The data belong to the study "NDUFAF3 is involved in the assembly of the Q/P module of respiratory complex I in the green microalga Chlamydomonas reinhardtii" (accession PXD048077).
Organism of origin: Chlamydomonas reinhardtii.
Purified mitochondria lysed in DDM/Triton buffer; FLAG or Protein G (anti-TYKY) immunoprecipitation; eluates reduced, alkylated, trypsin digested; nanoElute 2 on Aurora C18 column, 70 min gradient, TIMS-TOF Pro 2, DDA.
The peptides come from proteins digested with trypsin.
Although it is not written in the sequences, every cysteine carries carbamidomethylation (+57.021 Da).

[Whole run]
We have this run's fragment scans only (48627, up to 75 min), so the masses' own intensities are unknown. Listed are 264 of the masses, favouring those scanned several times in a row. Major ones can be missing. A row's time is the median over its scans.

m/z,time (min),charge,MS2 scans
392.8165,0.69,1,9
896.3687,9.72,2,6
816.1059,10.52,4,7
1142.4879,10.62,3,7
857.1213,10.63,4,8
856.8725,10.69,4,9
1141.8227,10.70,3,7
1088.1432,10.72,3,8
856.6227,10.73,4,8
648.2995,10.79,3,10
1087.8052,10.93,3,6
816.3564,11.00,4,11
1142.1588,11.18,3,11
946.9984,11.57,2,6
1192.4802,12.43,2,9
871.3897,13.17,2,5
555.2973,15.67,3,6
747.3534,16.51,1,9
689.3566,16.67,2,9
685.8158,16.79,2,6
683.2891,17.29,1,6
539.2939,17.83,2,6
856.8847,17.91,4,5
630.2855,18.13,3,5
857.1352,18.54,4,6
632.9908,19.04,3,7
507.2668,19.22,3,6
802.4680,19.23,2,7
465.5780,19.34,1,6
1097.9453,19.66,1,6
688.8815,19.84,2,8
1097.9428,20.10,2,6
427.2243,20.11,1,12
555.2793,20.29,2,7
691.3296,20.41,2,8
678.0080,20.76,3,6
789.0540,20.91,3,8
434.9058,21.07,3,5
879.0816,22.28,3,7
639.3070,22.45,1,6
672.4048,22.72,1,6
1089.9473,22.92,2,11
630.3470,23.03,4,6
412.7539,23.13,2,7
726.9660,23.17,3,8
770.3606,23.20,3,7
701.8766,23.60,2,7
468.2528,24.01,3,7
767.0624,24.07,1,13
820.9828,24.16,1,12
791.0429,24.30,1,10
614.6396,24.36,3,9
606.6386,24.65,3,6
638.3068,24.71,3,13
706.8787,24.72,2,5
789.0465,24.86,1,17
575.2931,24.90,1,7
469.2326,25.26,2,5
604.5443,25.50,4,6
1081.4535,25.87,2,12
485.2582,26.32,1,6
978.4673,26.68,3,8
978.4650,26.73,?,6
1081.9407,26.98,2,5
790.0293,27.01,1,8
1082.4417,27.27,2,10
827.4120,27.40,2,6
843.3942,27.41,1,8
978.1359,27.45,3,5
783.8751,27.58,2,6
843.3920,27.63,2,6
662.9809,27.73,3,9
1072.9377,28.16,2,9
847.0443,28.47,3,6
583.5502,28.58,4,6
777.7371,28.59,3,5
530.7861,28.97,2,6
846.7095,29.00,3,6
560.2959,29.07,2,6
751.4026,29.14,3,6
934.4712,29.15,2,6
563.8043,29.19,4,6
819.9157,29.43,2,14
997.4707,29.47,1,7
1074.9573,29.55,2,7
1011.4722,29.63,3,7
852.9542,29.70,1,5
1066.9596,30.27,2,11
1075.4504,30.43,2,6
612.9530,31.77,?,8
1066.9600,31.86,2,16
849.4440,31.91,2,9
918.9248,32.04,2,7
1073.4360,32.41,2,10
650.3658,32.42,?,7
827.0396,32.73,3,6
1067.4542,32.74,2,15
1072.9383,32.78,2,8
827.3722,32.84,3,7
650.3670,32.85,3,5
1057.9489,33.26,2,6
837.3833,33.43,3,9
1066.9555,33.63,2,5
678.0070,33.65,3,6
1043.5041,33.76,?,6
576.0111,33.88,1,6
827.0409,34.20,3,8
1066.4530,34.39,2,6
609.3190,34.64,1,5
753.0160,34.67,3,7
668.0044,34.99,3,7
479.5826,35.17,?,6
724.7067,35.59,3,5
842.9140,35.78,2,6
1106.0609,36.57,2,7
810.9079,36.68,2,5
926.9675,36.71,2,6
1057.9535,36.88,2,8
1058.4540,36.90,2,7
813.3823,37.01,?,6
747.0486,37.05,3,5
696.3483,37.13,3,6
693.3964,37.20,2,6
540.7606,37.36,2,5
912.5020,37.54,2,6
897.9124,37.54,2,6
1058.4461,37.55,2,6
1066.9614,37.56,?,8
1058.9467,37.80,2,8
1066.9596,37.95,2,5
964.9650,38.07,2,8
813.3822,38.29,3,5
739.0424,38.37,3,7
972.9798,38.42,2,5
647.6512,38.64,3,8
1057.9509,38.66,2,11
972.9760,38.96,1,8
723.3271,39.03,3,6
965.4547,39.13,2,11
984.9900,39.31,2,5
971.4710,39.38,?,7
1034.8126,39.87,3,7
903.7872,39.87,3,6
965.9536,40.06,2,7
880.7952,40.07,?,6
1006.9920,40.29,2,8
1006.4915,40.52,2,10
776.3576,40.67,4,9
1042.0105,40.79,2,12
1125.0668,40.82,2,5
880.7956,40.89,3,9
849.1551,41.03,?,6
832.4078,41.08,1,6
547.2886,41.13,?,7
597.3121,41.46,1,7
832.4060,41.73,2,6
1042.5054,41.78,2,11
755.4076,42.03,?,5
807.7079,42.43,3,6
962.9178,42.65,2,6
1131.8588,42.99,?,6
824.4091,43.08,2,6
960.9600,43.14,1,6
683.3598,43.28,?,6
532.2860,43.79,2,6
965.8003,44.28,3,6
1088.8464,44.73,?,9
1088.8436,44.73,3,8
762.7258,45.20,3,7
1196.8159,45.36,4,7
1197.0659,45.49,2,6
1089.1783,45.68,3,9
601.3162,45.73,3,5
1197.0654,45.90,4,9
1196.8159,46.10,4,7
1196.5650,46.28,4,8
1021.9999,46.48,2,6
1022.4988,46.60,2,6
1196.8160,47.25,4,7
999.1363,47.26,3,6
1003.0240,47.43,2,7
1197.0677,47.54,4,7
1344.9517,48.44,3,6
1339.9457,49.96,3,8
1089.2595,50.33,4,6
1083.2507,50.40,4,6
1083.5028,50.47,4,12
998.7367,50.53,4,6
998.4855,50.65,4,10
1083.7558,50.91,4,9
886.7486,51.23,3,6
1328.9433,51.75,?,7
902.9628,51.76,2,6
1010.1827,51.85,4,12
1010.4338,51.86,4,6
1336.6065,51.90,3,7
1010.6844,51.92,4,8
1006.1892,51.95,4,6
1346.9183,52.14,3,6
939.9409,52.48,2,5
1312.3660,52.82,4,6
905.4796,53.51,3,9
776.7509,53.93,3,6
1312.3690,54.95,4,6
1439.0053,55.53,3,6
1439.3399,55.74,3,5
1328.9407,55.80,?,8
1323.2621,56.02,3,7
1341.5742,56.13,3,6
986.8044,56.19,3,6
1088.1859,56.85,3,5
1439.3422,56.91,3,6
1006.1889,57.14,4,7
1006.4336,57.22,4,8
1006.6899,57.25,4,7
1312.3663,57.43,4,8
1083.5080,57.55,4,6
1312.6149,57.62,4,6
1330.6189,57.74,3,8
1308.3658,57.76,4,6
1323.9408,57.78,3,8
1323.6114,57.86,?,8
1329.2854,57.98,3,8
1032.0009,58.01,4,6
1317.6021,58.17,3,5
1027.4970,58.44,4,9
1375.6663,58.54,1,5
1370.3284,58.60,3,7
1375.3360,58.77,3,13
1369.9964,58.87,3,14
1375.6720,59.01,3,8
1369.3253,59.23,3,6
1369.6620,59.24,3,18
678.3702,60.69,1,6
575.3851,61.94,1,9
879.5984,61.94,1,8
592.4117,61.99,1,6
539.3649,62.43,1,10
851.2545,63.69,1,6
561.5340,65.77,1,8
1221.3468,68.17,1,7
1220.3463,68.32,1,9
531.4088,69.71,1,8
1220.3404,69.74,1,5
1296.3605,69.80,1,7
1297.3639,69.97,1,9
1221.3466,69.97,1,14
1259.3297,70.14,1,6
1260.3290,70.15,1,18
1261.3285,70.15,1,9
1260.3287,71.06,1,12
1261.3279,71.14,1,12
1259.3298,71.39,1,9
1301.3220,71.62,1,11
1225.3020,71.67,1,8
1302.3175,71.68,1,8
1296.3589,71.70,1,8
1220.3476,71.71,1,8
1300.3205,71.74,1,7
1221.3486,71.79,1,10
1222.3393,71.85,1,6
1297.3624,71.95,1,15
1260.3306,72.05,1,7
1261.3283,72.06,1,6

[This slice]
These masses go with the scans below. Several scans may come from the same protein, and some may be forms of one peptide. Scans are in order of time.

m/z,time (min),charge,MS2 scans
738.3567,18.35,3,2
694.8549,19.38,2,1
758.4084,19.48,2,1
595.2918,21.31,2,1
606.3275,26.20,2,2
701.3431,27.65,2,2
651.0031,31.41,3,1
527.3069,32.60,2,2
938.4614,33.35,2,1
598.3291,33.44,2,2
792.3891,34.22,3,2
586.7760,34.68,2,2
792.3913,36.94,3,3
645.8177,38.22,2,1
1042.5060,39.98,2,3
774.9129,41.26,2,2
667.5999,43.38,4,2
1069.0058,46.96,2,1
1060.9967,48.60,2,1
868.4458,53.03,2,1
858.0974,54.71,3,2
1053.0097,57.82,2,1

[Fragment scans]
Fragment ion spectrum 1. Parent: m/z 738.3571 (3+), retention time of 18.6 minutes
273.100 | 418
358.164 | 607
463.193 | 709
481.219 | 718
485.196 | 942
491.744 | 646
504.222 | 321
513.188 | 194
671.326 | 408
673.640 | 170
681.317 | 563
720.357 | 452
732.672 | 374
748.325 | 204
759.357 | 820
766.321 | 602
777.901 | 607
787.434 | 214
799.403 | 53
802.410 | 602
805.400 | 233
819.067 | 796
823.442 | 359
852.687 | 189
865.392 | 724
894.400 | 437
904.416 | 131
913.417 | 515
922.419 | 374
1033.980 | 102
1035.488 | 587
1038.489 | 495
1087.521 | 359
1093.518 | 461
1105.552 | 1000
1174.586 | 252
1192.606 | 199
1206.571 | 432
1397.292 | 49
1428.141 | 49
Putative peptide: HGASCPVGVGVSCSADRQALGK
Chance of being right: 0.90
From: fumarate hydratase (CHLRE_06g254400v5, A8HYA9)
Peak assignments: y10 at 1105.552, b9 at 865.392, b8 at 766.321, y16^2 at 802.410, b18^2 at 913.417, y21^2 at 1038.489, precursor-17^3 at 732.672, b10 at 922.419, y10-18 at 1087.521, y11-18 at 1174.586, y7 at 787.434, b8-18 at 748.325, b5 at 513.188, b10-18 at 904.416, b21^2 at 1033.980

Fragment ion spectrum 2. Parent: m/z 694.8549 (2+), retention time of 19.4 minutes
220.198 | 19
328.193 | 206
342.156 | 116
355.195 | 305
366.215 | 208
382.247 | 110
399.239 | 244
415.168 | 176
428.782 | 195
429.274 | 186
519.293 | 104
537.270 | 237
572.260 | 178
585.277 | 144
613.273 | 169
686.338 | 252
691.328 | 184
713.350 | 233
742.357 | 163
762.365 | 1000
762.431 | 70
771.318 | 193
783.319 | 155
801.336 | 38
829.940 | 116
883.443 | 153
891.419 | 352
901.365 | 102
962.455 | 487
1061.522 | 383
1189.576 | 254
Putative peptide: AKQVAEAMANMPK
Chance of being right: 0.99
From: Uncharacterized protein (CHLREDRAFT_94580, A0ABF7PHH5)
Peak assignments: y7 at 762.365, y9 at 962.455, y10 at 1061.522, y8 at 891.419, y11 at 1189.576, precursor-17^2 at 686.338, b3 at 328.193, y6 at 691.328, b9-17 at 883.443

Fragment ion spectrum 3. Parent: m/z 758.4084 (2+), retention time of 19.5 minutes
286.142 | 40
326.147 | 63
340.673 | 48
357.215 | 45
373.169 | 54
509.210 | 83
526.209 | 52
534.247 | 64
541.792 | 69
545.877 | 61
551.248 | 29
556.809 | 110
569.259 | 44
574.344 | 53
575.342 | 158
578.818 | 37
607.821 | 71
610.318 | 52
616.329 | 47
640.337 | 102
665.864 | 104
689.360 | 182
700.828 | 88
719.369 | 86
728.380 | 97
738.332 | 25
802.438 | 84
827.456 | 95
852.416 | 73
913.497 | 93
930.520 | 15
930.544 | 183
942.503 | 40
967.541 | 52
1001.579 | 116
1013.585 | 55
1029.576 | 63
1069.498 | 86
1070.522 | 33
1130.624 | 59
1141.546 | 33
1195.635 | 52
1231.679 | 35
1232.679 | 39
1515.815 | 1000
Putative peptide: ANVTEAKIDNVSVR
Chance of being right: 0.99
From: Bacterial surface antigen (D15) domain-containing protein (CHLRE_03g175200v5, A8IE32)
Peak assignments: precursor at 1515.815, y8 at 930.544, y6 at 689.360, y9 at 1001.579, y10-18^2 at 556.809, y12^2 at 665.864, b8 at 827.456, y8-17 at 913.497, y7 at 802.438, y11-17^2 at 607.821, y10 at 1130.624, y11^2 at 616.329, int KID at 357.215, b6-17 at 569.259, b9 at 942.503, y11 isotope at 1232.679, y11 at 1231.679

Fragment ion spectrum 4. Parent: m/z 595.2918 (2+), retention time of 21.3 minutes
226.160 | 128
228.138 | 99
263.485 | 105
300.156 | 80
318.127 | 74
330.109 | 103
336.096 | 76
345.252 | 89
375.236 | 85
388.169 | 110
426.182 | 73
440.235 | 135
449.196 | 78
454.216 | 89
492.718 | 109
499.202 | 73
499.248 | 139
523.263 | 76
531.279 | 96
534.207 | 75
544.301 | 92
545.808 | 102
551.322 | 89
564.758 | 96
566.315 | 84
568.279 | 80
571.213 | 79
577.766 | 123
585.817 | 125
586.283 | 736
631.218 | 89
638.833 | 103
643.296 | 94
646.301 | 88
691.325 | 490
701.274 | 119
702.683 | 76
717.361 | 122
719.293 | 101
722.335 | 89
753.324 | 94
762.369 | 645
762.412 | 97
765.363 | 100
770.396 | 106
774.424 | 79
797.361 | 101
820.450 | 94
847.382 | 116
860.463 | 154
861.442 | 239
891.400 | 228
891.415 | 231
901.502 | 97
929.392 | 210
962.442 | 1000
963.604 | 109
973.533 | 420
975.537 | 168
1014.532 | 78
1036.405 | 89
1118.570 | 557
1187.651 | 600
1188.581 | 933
Compared with scan 2, this peptide measures about 199.13 Da lighter. The peaks in common include that scan's y6, y7, y8 and y9.
Putative peptide: QVAEAMANMPK
Chance of being right: 0.90
From: Uncharacterized protein (CHLREDRAFT_94580, A0ABF7PHH5)
Peak assignments: y9 at 962.442, precursor-18^2 at 586.283, y7 at 762.369, y6 at 691.325, y8 at 891.400, b9-17 at 929.392, b5 at 499.248, b8-18 at 797.361, b2 at 228.138, int VAE at 300.156

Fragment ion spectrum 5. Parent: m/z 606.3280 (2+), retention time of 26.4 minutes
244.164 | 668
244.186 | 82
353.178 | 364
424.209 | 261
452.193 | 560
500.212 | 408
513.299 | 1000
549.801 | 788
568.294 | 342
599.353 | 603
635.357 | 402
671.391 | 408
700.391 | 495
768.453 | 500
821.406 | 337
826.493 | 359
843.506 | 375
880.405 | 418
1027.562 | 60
Putative peptide: [Acetyl]-AAPAM[Oxidation]LPGQAVK
Chance of being right: 0.90
From: Cytoplasmic dynein 2 light intermediate chain 1 (D1BLIC, Q7XA07)
Peak assignments: y11^2 at 549.801, y6 at 599.353, b5 at 500.212, b4 at 353.178, y10 at 1027.562

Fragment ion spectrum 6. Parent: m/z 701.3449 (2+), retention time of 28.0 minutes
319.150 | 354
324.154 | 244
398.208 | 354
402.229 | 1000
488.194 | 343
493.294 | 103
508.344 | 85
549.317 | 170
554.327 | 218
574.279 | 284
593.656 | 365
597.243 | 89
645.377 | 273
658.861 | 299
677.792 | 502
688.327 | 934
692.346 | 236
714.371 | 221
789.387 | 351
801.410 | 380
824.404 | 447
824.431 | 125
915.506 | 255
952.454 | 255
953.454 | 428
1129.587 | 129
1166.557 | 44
Putative peptide: DLDGSLIGGGDPSAK
Chance of being right: 0.90
From: Fibrocystin-L (CHLRE_07g340450v5, A0A2K3DKH4)
Peak assignments: y4 at 402.229, y8 at 688.327, y9 at 801.410, b5 at 488.194, y6 at 574.279, precursor-18^2 at 692.346, b7 at 714.371

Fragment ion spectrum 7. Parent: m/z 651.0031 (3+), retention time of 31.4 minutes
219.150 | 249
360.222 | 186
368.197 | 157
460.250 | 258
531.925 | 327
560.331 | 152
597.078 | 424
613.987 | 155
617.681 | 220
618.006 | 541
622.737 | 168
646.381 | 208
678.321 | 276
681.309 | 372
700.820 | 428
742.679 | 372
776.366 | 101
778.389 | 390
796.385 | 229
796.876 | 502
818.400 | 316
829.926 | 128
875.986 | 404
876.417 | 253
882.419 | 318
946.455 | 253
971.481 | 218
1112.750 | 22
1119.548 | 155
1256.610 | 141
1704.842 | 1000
Putative peptide: FVIPEQYKEEEVDAVR
Chance of being right: 0.90
From: Cytoplasmic dynein 2 light intermediate chain 1 (D1BLIC, Q7XA07)
Peak assignments: y14 at 1704.842, y4 at 460.250, y8 at 946.455, a2 at 219.150, y13^2 at 796.385, b3 at 360.222

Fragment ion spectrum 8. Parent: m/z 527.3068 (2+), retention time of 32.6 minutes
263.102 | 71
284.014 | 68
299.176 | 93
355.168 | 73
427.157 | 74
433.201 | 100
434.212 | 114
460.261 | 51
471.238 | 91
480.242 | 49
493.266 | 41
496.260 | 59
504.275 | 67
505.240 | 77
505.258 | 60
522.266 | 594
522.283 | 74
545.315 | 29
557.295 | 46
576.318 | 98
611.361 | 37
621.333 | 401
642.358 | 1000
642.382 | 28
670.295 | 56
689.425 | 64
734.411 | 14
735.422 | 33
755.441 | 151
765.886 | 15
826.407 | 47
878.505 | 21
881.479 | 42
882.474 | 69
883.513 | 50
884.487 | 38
Putative peptide: GLQLPEQLR
Chance of being right: 0.95
From: Cytoplasmic dynein 2 light intermediate chain 1 (D1BLIC, Q7XA07)
Peak assignments: y5 at 642.358, b6-17 at 621.333, y6 at 755.441, b3 at 299.176, int PEQ at 355.168, y7 at 883.513, y4 at 545.315

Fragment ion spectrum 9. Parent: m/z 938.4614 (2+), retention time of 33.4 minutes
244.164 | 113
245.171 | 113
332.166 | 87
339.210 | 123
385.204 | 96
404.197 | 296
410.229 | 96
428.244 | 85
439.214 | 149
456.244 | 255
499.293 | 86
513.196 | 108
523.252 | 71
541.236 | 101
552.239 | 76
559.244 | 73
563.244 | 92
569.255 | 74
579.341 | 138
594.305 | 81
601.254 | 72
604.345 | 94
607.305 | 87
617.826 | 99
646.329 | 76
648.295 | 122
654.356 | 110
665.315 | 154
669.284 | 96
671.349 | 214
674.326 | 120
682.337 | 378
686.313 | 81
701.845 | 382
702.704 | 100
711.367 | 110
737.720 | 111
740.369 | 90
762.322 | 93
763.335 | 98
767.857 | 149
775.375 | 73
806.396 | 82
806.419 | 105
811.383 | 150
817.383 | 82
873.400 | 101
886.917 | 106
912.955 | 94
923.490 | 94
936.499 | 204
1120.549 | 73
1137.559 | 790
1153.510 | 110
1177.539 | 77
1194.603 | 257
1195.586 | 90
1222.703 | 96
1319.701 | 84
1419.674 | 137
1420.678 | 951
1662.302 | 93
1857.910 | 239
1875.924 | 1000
Putative peptide: LLDNPEGPSFTTTVCPK
Chance of being right: 0.90
From: Fibrocystin-L (CHLRE_07g340450v5, A0A2K3DKH4)
Peak assignments: precursor at 1875.924, y13 at 1420.678, y10 at 1137.559, y13-18^2 at 701.845, b6 at 682.337, y3 at 404.197, y11 at 1194.603, b4 at 456.244, b6-17 at 665.315, b4-17 at 439.214, y14^2 at 767.857, y2 at 244.164, y7 at 806.419, y16-17^2 at 873.400, y11-17 at 1177.539, y10-17 at 1120.549

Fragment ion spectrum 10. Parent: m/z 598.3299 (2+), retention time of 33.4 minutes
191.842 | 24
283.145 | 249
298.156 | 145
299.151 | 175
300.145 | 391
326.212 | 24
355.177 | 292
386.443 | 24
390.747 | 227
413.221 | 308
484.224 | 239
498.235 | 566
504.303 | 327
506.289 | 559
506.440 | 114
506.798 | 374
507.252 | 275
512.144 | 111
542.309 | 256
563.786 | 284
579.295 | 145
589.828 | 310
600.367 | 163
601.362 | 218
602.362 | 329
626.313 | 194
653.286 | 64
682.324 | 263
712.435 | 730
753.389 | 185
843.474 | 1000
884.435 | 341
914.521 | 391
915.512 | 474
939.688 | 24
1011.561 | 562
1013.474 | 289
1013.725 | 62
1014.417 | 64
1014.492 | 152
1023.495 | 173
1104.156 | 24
Putative peptide: [Acetyl]-AAPAMLPGQAVK
Chance of being right: 0.90
From: Cytoplasmic dynein 2 light intermediate chain 1 (D1BLIC, Q7XA07)
Peak assignments: y8 at 843.474, y7 at 712.435, y10 at 1011.561, y10^2 at 506.289, y9 at 914.521, int PAML at 413.221, b5 at 484.224, b6-18 at 579.295

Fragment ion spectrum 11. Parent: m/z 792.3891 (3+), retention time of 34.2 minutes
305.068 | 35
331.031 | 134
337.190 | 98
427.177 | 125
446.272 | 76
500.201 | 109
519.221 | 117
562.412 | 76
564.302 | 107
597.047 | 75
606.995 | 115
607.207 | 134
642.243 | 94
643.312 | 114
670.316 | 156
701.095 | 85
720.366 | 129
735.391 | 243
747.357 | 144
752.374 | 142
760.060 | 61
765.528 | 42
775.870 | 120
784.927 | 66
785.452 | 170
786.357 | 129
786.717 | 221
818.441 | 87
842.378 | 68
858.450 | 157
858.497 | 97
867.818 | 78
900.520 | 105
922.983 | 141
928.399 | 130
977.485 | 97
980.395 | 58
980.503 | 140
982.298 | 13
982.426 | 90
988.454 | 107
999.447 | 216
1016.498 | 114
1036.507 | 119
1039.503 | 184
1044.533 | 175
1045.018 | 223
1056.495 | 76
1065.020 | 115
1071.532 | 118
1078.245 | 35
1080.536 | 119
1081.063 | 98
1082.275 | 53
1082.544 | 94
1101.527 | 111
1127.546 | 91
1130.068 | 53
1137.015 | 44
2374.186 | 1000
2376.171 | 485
Putative peptide: TNAEN[Deamidated]EFVTIKKDVDGAYMTK
Chance of being right: 0.95
Peak assignments: y13^2 at 735.391, y18^2 at 1045.018, precursor-17^3 at 786.717, y9 at 999.447, y16^2 at 922.983, y17^2 at 980.503, y18-17^2 at 1036.507, y19^2 at 1080.536, y19-18^2 at 1071.532, b6-18 at 642.243, y10 at 1127.546, y9-17 at 982.426, y14^2 at 784.927

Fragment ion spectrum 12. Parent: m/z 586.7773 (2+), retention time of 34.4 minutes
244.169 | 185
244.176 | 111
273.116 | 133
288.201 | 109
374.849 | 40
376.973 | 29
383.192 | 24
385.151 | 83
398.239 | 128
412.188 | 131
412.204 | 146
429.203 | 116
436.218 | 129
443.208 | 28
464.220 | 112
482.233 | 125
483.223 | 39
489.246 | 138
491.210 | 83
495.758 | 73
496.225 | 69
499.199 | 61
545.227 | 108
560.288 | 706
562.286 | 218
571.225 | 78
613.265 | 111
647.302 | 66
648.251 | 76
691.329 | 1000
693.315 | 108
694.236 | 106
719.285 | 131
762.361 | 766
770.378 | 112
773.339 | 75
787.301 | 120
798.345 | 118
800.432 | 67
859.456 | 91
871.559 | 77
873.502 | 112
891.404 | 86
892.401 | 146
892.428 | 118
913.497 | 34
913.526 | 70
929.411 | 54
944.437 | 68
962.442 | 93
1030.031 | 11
Relative to scan 4, this peptide measures about 17.03 Da lighter. Recurring here: that scan's y6, y7, y8 and y9.
Putative peptide: [Gln->pyro-Glu]-QVAEAMANMPK
Chance of being right: 0.99
From: Uncharacterized protein (CHLREDRAFT_94580, A0ABF7PHH5)
Peak assignments: y6 at 691.329, y7 at 762.361, y5 at 560.288, y2 at 244.169, y4 at 489.246, b5 at 482.233, b8 at 798.345, b5-18 at 464.220, b6 at 613.265, y9 at 962.442, y8 at 891.404, y9-18 at 944.437

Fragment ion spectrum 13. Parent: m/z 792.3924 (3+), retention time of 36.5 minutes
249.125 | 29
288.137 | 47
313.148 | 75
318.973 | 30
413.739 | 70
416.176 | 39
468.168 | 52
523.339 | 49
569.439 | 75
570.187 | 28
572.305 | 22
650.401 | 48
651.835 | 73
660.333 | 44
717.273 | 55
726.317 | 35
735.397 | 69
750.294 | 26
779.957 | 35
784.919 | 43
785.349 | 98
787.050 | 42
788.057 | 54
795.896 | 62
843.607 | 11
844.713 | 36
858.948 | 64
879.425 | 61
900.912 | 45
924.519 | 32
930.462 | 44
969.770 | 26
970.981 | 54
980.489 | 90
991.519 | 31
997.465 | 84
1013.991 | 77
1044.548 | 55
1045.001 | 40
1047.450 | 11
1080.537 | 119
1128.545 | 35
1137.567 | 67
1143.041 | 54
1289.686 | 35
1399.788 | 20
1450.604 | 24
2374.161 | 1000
Same precursor as scan 11, but 2 min later. Shared peaks include scan 11's y13^2, y14^2, y17^2, y18^2 and y19^2.
Putative peptide: TNAEN[Deamidated]EFVTIKKDVDGAYMTK
Chance of being right: 0.60
Other contenders: other (confidence 0.40)
Peak assignments: y19^2 at 1080.537, y7 at 785.349, y17^2 at 980.489, y13^2 at 735.397, y20^2 at 1137.567, b14^2 at 795.896, y14^2 at 784.919, y18^2 at 1045.001, b4 at 416.176, y20-18^2 at 1128.545

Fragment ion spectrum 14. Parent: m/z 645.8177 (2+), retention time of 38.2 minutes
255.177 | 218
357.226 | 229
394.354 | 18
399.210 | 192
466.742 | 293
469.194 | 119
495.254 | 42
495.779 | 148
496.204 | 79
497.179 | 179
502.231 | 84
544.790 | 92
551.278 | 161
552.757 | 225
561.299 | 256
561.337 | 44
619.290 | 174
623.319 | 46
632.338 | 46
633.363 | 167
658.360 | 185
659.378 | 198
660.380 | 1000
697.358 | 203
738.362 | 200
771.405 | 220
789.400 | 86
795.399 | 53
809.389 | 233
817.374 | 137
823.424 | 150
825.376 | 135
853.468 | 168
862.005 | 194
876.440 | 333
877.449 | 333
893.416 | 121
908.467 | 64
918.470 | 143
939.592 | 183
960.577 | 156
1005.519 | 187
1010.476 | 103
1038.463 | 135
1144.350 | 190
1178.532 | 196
Putative peptide: LDWSEVSALDR
Chance of being right: 0.99
From: Uncharacterized protein (CHLREDRAFT_94580, A0ABF7PHH5)
Peak assignments: y8 at 876.440, y8 isotope at 877.449, y5 at 561.299, y7-18 at 771.405, b7 at 817.374, y7 at 789.400, b4 at 502.231

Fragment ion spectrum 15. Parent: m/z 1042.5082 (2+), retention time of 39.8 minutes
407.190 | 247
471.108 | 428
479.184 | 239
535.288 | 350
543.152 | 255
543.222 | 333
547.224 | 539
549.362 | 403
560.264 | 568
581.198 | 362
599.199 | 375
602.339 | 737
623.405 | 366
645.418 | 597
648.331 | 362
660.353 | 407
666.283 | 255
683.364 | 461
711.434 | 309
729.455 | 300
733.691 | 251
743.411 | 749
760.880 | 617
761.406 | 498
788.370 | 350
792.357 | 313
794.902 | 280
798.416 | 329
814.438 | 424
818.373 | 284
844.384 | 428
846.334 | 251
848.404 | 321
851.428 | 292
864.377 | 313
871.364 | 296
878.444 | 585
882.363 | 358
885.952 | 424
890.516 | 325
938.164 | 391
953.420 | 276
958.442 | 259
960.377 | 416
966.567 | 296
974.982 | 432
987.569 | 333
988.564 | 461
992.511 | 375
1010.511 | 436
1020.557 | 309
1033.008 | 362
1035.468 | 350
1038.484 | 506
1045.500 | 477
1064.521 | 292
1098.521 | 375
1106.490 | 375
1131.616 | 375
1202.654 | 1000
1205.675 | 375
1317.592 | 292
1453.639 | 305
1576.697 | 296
Putative peptide: SFTAM[Oxidation]DNVAGSPSGTPLFIR
Chance of being right: 0.90
From: Fibrocystin-L (CHLRE_07g340450v5, A0A2K3DKH4)
Peak assignments: y12 at 1202.654, y5 at 645.418, precursor-64^2 at 1010.511, y11 at 1131.616, b8 at 882.363, y9 at 987.569, y8 at 890.516, b8-64 at 818.373, b9 at 953.420, b4 at 407.190

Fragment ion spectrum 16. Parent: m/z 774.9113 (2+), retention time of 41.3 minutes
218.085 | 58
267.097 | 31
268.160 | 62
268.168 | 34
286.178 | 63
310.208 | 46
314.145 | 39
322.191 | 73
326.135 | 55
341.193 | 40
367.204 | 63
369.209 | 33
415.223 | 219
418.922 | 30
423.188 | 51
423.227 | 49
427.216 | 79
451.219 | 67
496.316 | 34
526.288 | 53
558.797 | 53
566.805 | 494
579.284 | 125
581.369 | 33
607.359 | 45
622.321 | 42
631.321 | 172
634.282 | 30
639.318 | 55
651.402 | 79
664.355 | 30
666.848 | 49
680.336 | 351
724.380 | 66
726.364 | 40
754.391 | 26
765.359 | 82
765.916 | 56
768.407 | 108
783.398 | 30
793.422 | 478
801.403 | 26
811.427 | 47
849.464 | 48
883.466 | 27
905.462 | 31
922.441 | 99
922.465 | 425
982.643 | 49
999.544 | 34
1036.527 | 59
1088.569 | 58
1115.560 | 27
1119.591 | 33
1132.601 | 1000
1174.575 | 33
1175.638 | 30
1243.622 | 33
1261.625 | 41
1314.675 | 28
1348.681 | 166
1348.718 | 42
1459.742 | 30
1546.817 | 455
Putative peptide: unassigned
Several fragments fit a peptide of similar m/z: VVSEPLELTQEFR [z=2] - b3 at 286.178, y5 at 680.336, y6 at 793.422, y7 at 922.465, y9 at 1132.601, y11 at 1348.681

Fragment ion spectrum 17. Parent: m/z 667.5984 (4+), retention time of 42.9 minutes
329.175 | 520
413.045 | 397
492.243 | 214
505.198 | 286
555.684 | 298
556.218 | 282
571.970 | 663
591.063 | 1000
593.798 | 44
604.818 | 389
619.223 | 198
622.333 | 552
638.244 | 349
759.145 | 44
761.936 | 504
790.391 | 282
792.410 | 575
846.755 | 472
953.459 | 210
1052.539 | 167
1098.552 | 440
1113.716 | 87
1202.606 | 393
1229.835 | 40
Putative peptide: unidentified

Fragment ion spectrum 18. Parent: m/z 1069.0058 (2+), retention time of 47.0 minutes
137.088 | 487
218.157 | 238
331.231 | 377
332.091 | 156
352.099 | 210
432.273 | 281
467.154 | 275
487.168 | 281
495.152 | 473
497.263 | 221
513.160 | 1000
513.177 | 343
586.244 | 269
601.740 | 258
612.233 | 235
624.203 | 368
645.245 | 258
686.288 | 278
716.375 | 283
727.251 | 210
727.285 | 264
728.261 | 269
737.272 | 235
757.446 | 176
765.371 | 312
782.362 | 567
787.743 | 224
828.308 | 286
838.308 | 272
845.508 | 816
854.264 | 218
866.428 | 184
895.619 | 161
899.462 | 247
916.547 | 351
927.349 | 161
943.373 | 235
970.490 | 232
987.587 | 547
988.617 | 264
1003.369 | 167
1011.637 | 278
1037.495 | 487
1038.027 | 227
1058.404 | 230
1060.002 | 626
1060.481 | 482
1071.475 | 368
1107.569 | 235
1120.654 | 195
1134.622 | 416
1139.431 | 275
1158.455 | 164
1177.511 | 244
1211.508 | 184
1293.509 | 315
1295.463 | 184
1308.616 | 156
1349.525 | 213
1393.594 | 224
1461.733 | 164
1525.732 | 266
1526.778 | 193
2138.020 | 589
Putative peptide: M[Oxidation]DSYVDEFM[Oxidation]AAGGSLVTLAK
Chance of being right: 0.90
From: fumarate hydratase (CHLRE_06g254400v5, A8HYA9)
Peak assignments: b4 at 513.160, y9 at 845.508, precursor-18^2 at 1060.002, y11 at 987.587, precursor-17^2 at 1060.481, b4-18 at 495.152, y12 at 1134.622, y3 at 331.231, y10 at 916.547, b7-18 at 838.308, y15 at 1525.732, b5 at 612.233, b12 at 1349.525, b6 at 727.251, b8 at 1003.369, b3-18 at 332.091

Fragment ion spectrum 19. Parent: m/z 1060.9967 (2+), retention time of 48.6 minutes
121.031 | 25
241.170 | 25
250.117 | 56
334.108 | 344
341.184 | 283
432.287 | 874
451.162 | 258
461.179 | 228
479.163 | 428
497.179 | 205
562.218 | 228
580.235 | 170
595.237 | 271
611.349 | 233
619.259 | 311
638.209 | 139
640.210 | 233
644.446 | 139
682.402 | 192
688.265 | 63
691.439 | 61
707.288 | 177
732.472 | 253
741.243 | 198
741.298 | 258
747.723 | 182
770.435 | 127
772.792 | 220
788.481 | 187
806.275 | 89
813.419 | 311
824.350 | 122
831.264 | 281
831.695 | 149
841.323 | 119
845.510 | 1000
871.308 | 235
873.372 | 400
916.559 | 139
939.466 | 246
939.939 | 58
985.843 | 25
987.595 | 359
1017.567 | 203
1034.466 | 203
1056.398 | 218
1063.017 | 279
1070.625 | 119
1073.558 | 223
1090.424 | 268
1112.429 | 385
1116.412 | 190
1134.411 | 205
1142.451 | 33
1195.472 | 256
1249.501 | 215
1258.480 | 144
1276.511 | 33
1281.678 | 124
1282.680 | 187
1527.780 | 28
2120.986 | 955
Compared with scan 18, this peptide measures about 16.02 Da lighter. The peaks in common include scan 18's y9, y10 and y11.
Putative peptide: MDSYVDEFM[Oxidation]AAGGSLVTLAK
Chance of being right: 0.90
From: fumarate hydratase (CHLRE_06g254400v5, A8HYA9)
Peak assignments: y9 at 845.510, y4 at 432.287, b4-18 at 479.163, y11 at 987.595, b3 at 334.108, b4 at 497.179, b9 at 1134.411, b9-18 at 1116.412, y8 at 788.481, y13 isotope at 1282.680, b11-18 at 1258.480, y6 at 644.446, y10 at 916.559, y13 at 1281.678, b11 at 1276.511

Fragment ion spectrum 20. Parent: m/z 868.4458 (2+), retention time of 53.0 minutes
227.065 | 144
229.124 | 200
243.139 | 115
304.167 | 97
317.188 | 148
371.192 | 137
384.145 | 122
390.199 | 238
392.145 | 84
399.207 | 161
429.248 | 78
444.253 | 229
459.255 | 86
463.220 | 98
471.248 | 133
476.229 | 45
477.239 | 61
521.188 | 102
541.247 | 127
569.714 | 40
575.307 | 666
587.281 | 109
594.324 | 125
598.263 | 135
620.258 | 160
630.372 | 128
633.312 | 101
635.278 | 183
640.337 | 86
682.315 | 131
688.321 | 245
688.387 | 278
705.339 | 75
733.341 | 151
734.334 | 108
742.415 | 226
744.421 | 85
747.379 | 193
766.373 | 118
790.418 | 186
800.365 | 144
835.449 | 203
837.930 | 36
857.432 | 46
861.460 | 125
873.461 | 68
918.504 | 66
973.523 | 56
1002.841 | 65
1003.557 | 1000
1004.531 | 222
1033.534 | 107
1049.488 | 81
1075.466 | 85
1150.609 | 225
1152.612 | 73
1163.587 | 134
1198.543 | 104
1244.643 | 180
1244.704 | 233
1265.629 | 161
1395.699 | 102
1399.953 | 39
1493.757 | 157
Putative peptide: IEVEDFPAFIVVDDK
Chance of being right: 0.99
From: fumarate hydratase (CHLRE_06g254400v5, A8HYA9)
Peak assignments: y9 at 1003.557, y5 at 575.307, y6 at 688.387, y10 at 1150.609, y7 at 835.449, y13^2 at 747.379, y11 at 1265.629, y13 at 1493.757, b6 at 733.341, b4 at 471.248, y11^2 at 633.312, int EDF at 392.145, int PAFI at 429.248, y4 at 476.229

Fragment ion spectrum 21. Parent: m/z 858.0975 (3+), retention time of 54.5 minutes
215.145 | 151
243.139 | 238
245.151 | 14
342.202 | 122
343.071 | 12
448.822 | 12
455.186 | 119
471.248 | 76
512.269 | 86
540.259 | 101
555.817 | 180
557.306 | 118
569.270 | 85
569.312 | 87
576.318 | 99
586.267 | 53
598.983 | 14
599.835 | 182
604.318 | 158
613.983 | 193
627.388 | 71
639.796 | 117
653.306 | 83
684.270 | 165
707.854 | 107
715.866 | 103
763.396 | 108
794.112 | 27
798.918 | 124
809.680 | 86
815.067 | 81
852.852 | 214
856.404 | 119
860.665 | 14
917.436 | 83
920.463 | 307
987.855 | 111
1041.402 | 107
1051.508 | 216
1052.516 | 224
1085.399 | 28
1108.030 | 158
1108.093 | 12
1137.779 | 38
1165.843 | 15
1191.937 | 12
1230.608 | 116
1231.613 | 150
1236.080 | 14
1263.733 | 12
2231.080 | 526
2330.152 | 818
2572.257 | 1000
Relative to scan 20, this peptide measures about 836.39 Da heavier. Shared peaks include that scan's b4. Shifted by that mass, divided by the ion's charge: that scan's y11^2 to 1051.508 (y18^2 here), y13 to 2330.152 (y20 here).
Putative peptide: IEVEDFPAFIVVDDKGNDFFQK
Chance of being right: 0.90
From: fumarate hydratase (CHLRE_06g254400v5, A8HYA9)
Peak assignments: precursor at 2572.257, y20 at 2330.152, y19 at 2231.080, y16^2 at 920.463, y18^2 at 1051.508, b3 at 342.202, y4 at 569.312, b4 at 471.248, int PAFIVV at 627.388, b5 at 586.267

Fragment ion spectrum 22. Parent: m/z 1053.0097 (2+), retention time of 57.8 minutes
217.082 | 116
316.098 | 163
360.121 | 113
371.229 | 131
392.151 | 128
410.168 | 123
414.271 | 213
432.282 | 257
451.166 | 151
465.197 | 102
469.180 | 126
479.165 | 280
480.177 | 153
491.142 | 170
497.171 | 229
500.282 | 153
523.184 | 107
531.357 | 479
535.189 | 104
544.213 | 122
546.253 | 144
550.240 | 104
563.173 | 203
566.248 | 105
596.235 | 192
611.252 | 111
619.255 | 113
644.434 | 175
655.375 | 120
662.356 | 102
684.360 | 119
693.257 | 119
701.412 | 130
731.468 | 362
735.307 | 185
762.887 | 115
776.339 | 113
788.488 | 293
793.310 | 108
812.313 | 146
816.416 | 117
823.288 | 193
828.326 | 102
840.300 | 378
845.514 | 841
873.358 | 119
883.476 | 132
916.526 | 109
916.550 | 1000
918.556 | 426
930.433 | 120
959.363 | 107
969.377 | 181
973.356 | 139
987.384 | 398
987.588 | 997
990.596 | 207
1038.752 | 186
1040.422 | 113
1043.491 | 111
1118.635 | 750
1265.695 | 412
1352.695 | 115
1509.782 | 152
Relative to scan 19, this peptide measures about 15.97 Da lighter. Recurring here: scan 19's b4, y4, y6, y8, y9, y10 and y11. Moved by the same mass: scan 19's y13 to 1265.695.
Putative peptide: MDSYVDEFMAAGGSLVTLAK
Chance of being right: 0.99
From: fumarate hydratase (CHLRE_06g254400v5, A8HYA9)
Peak assignments: y10 at 916.550, y11 at 987.588, y9 at 845.514, y12 at 1118.635, y5 at 531.357, y13 at 1265.695, b8 at 987.384, b7 at 840.300, y7 at 731.468, y8 at 788.488, b4-18 at 479.165, y4 at 432.282, b4 at 497.171, y4-18 at 414.271, b5 at 596.235, b8-18 at 969.377, y6 at 644.434, b3-18 at 316.098, y15 at 1509.782, a7 at 812.313, a4 at 469.180, b6-18 at 693.257, int DEFM at 523.184, int DSYV at 465.197

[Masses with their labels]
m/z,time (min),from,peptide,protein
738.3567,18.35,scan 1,HGASCPVGVGVSCSADRQALGK,fumarate hydratase (A8HYA9)
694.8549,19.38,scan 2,AKQVAEAMANMPK,Uncharacterized protein (A0ABF7PHH5)
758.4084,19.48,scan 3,ANVTEAKIDNVSVR,Bacterial surface antigen (D15) domain-containing protein (A8IE32)
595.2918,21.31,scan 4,QVAEAMANMPK,Uncharacterized protein (A0ABF7PHH5)
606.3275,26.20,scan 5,[Acetyl]-AAPAM[Oxidation]LPGQAVK,D1BLIC
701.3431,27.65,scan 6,DLDGSLIGGGDPSAK,Fibrocystin-L (A0A2K3DKH4)
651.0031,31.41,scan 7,FVIPEQYKEEEVDAVR,D1BLIC
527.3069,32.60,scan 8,GLQLPEQLR,D1BLIC
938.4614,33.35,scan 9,LLDNPEGPSFTTTVCPK,Fibrocystin-L (A0A2K3DKH4)
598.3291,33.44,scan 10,[Acetyl]-AAPAMLPGQAVK,D1BLIC
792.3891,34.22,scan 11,TNAEN[Deamidated]EFVTIKKDVDGAYMTK,-
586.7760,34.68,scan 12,[Gln->pyro-Glu]-QVAEAMANMPK,Uncharacterized protein (A0ABF7PHH5)
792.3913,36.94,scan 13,TNAEN[Deamidated]EFVTIKKDVDGAYMTK (uncertain),-
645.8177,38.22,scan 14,LDWSEVSALDR,Uncharacterized protein (A0ABF7PHH5)
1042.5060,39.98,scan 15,SFTAM[Oxidation]DNVAGSPSGTPLFIR,Fibrocystin-L (A0A2K3DKH4)
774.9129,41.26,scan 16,unknown,-
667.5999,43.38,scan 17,unknown,-
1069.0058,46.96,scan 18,M[Oxidation]DSYVDEFM[Oxidation]AAGGSLVTLAK,fumarate hydratase (A8HYA9)
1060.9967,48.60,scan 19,MDSYVDEFM[Oxidation]AAGGSLVTLAK,fumarate hydratase (A8HYA9)
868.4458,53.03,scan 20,IEVEDFPAFIVVDDK,fumarate hydratase (A8HYA9)
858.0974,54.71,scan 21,IEVEDFPAFIVVDDKGNDFFQK,fumarate hydratase (A8HYA9)
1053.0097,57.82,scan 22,MDSYVDEFMAAGGSLVTLAK,fumarate hydratase (A8HYA9)

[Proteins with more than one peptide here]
- Scans 1, 18, 19, 20, 21 and 22: 4 peptides of fumarate hydratase (CHLRE_06g254400v5, A8HYA9). These scans cover residues 355-376, 493-512 and 565-586 of its 589 residues.
- Scans 2, 4, 12 and 14: 3 peptides of Uncharacterized protein (CHLREDRAFT_94580, A0ABF7PHH5). These scans cover residues 80-92 and 103-113 of its 134 residues.
- Scans 5, 7, 8 and 10: 3 peptides of Cytoplasmic dynein 2 light intermediate chain 1 (D1BLIC, Q7XA07). These scans cover residues 2-13, 165-173 and 342-357 of its 427 residues.
- Scans 6, 9 and 15: 3 peptides of Fibrocystin-L (CHLRE_07g340450v5, A0A2K3DKH4). These scans cover residues 2691-2707, 3859-3873 and 4440-4459 of its 4952 residues.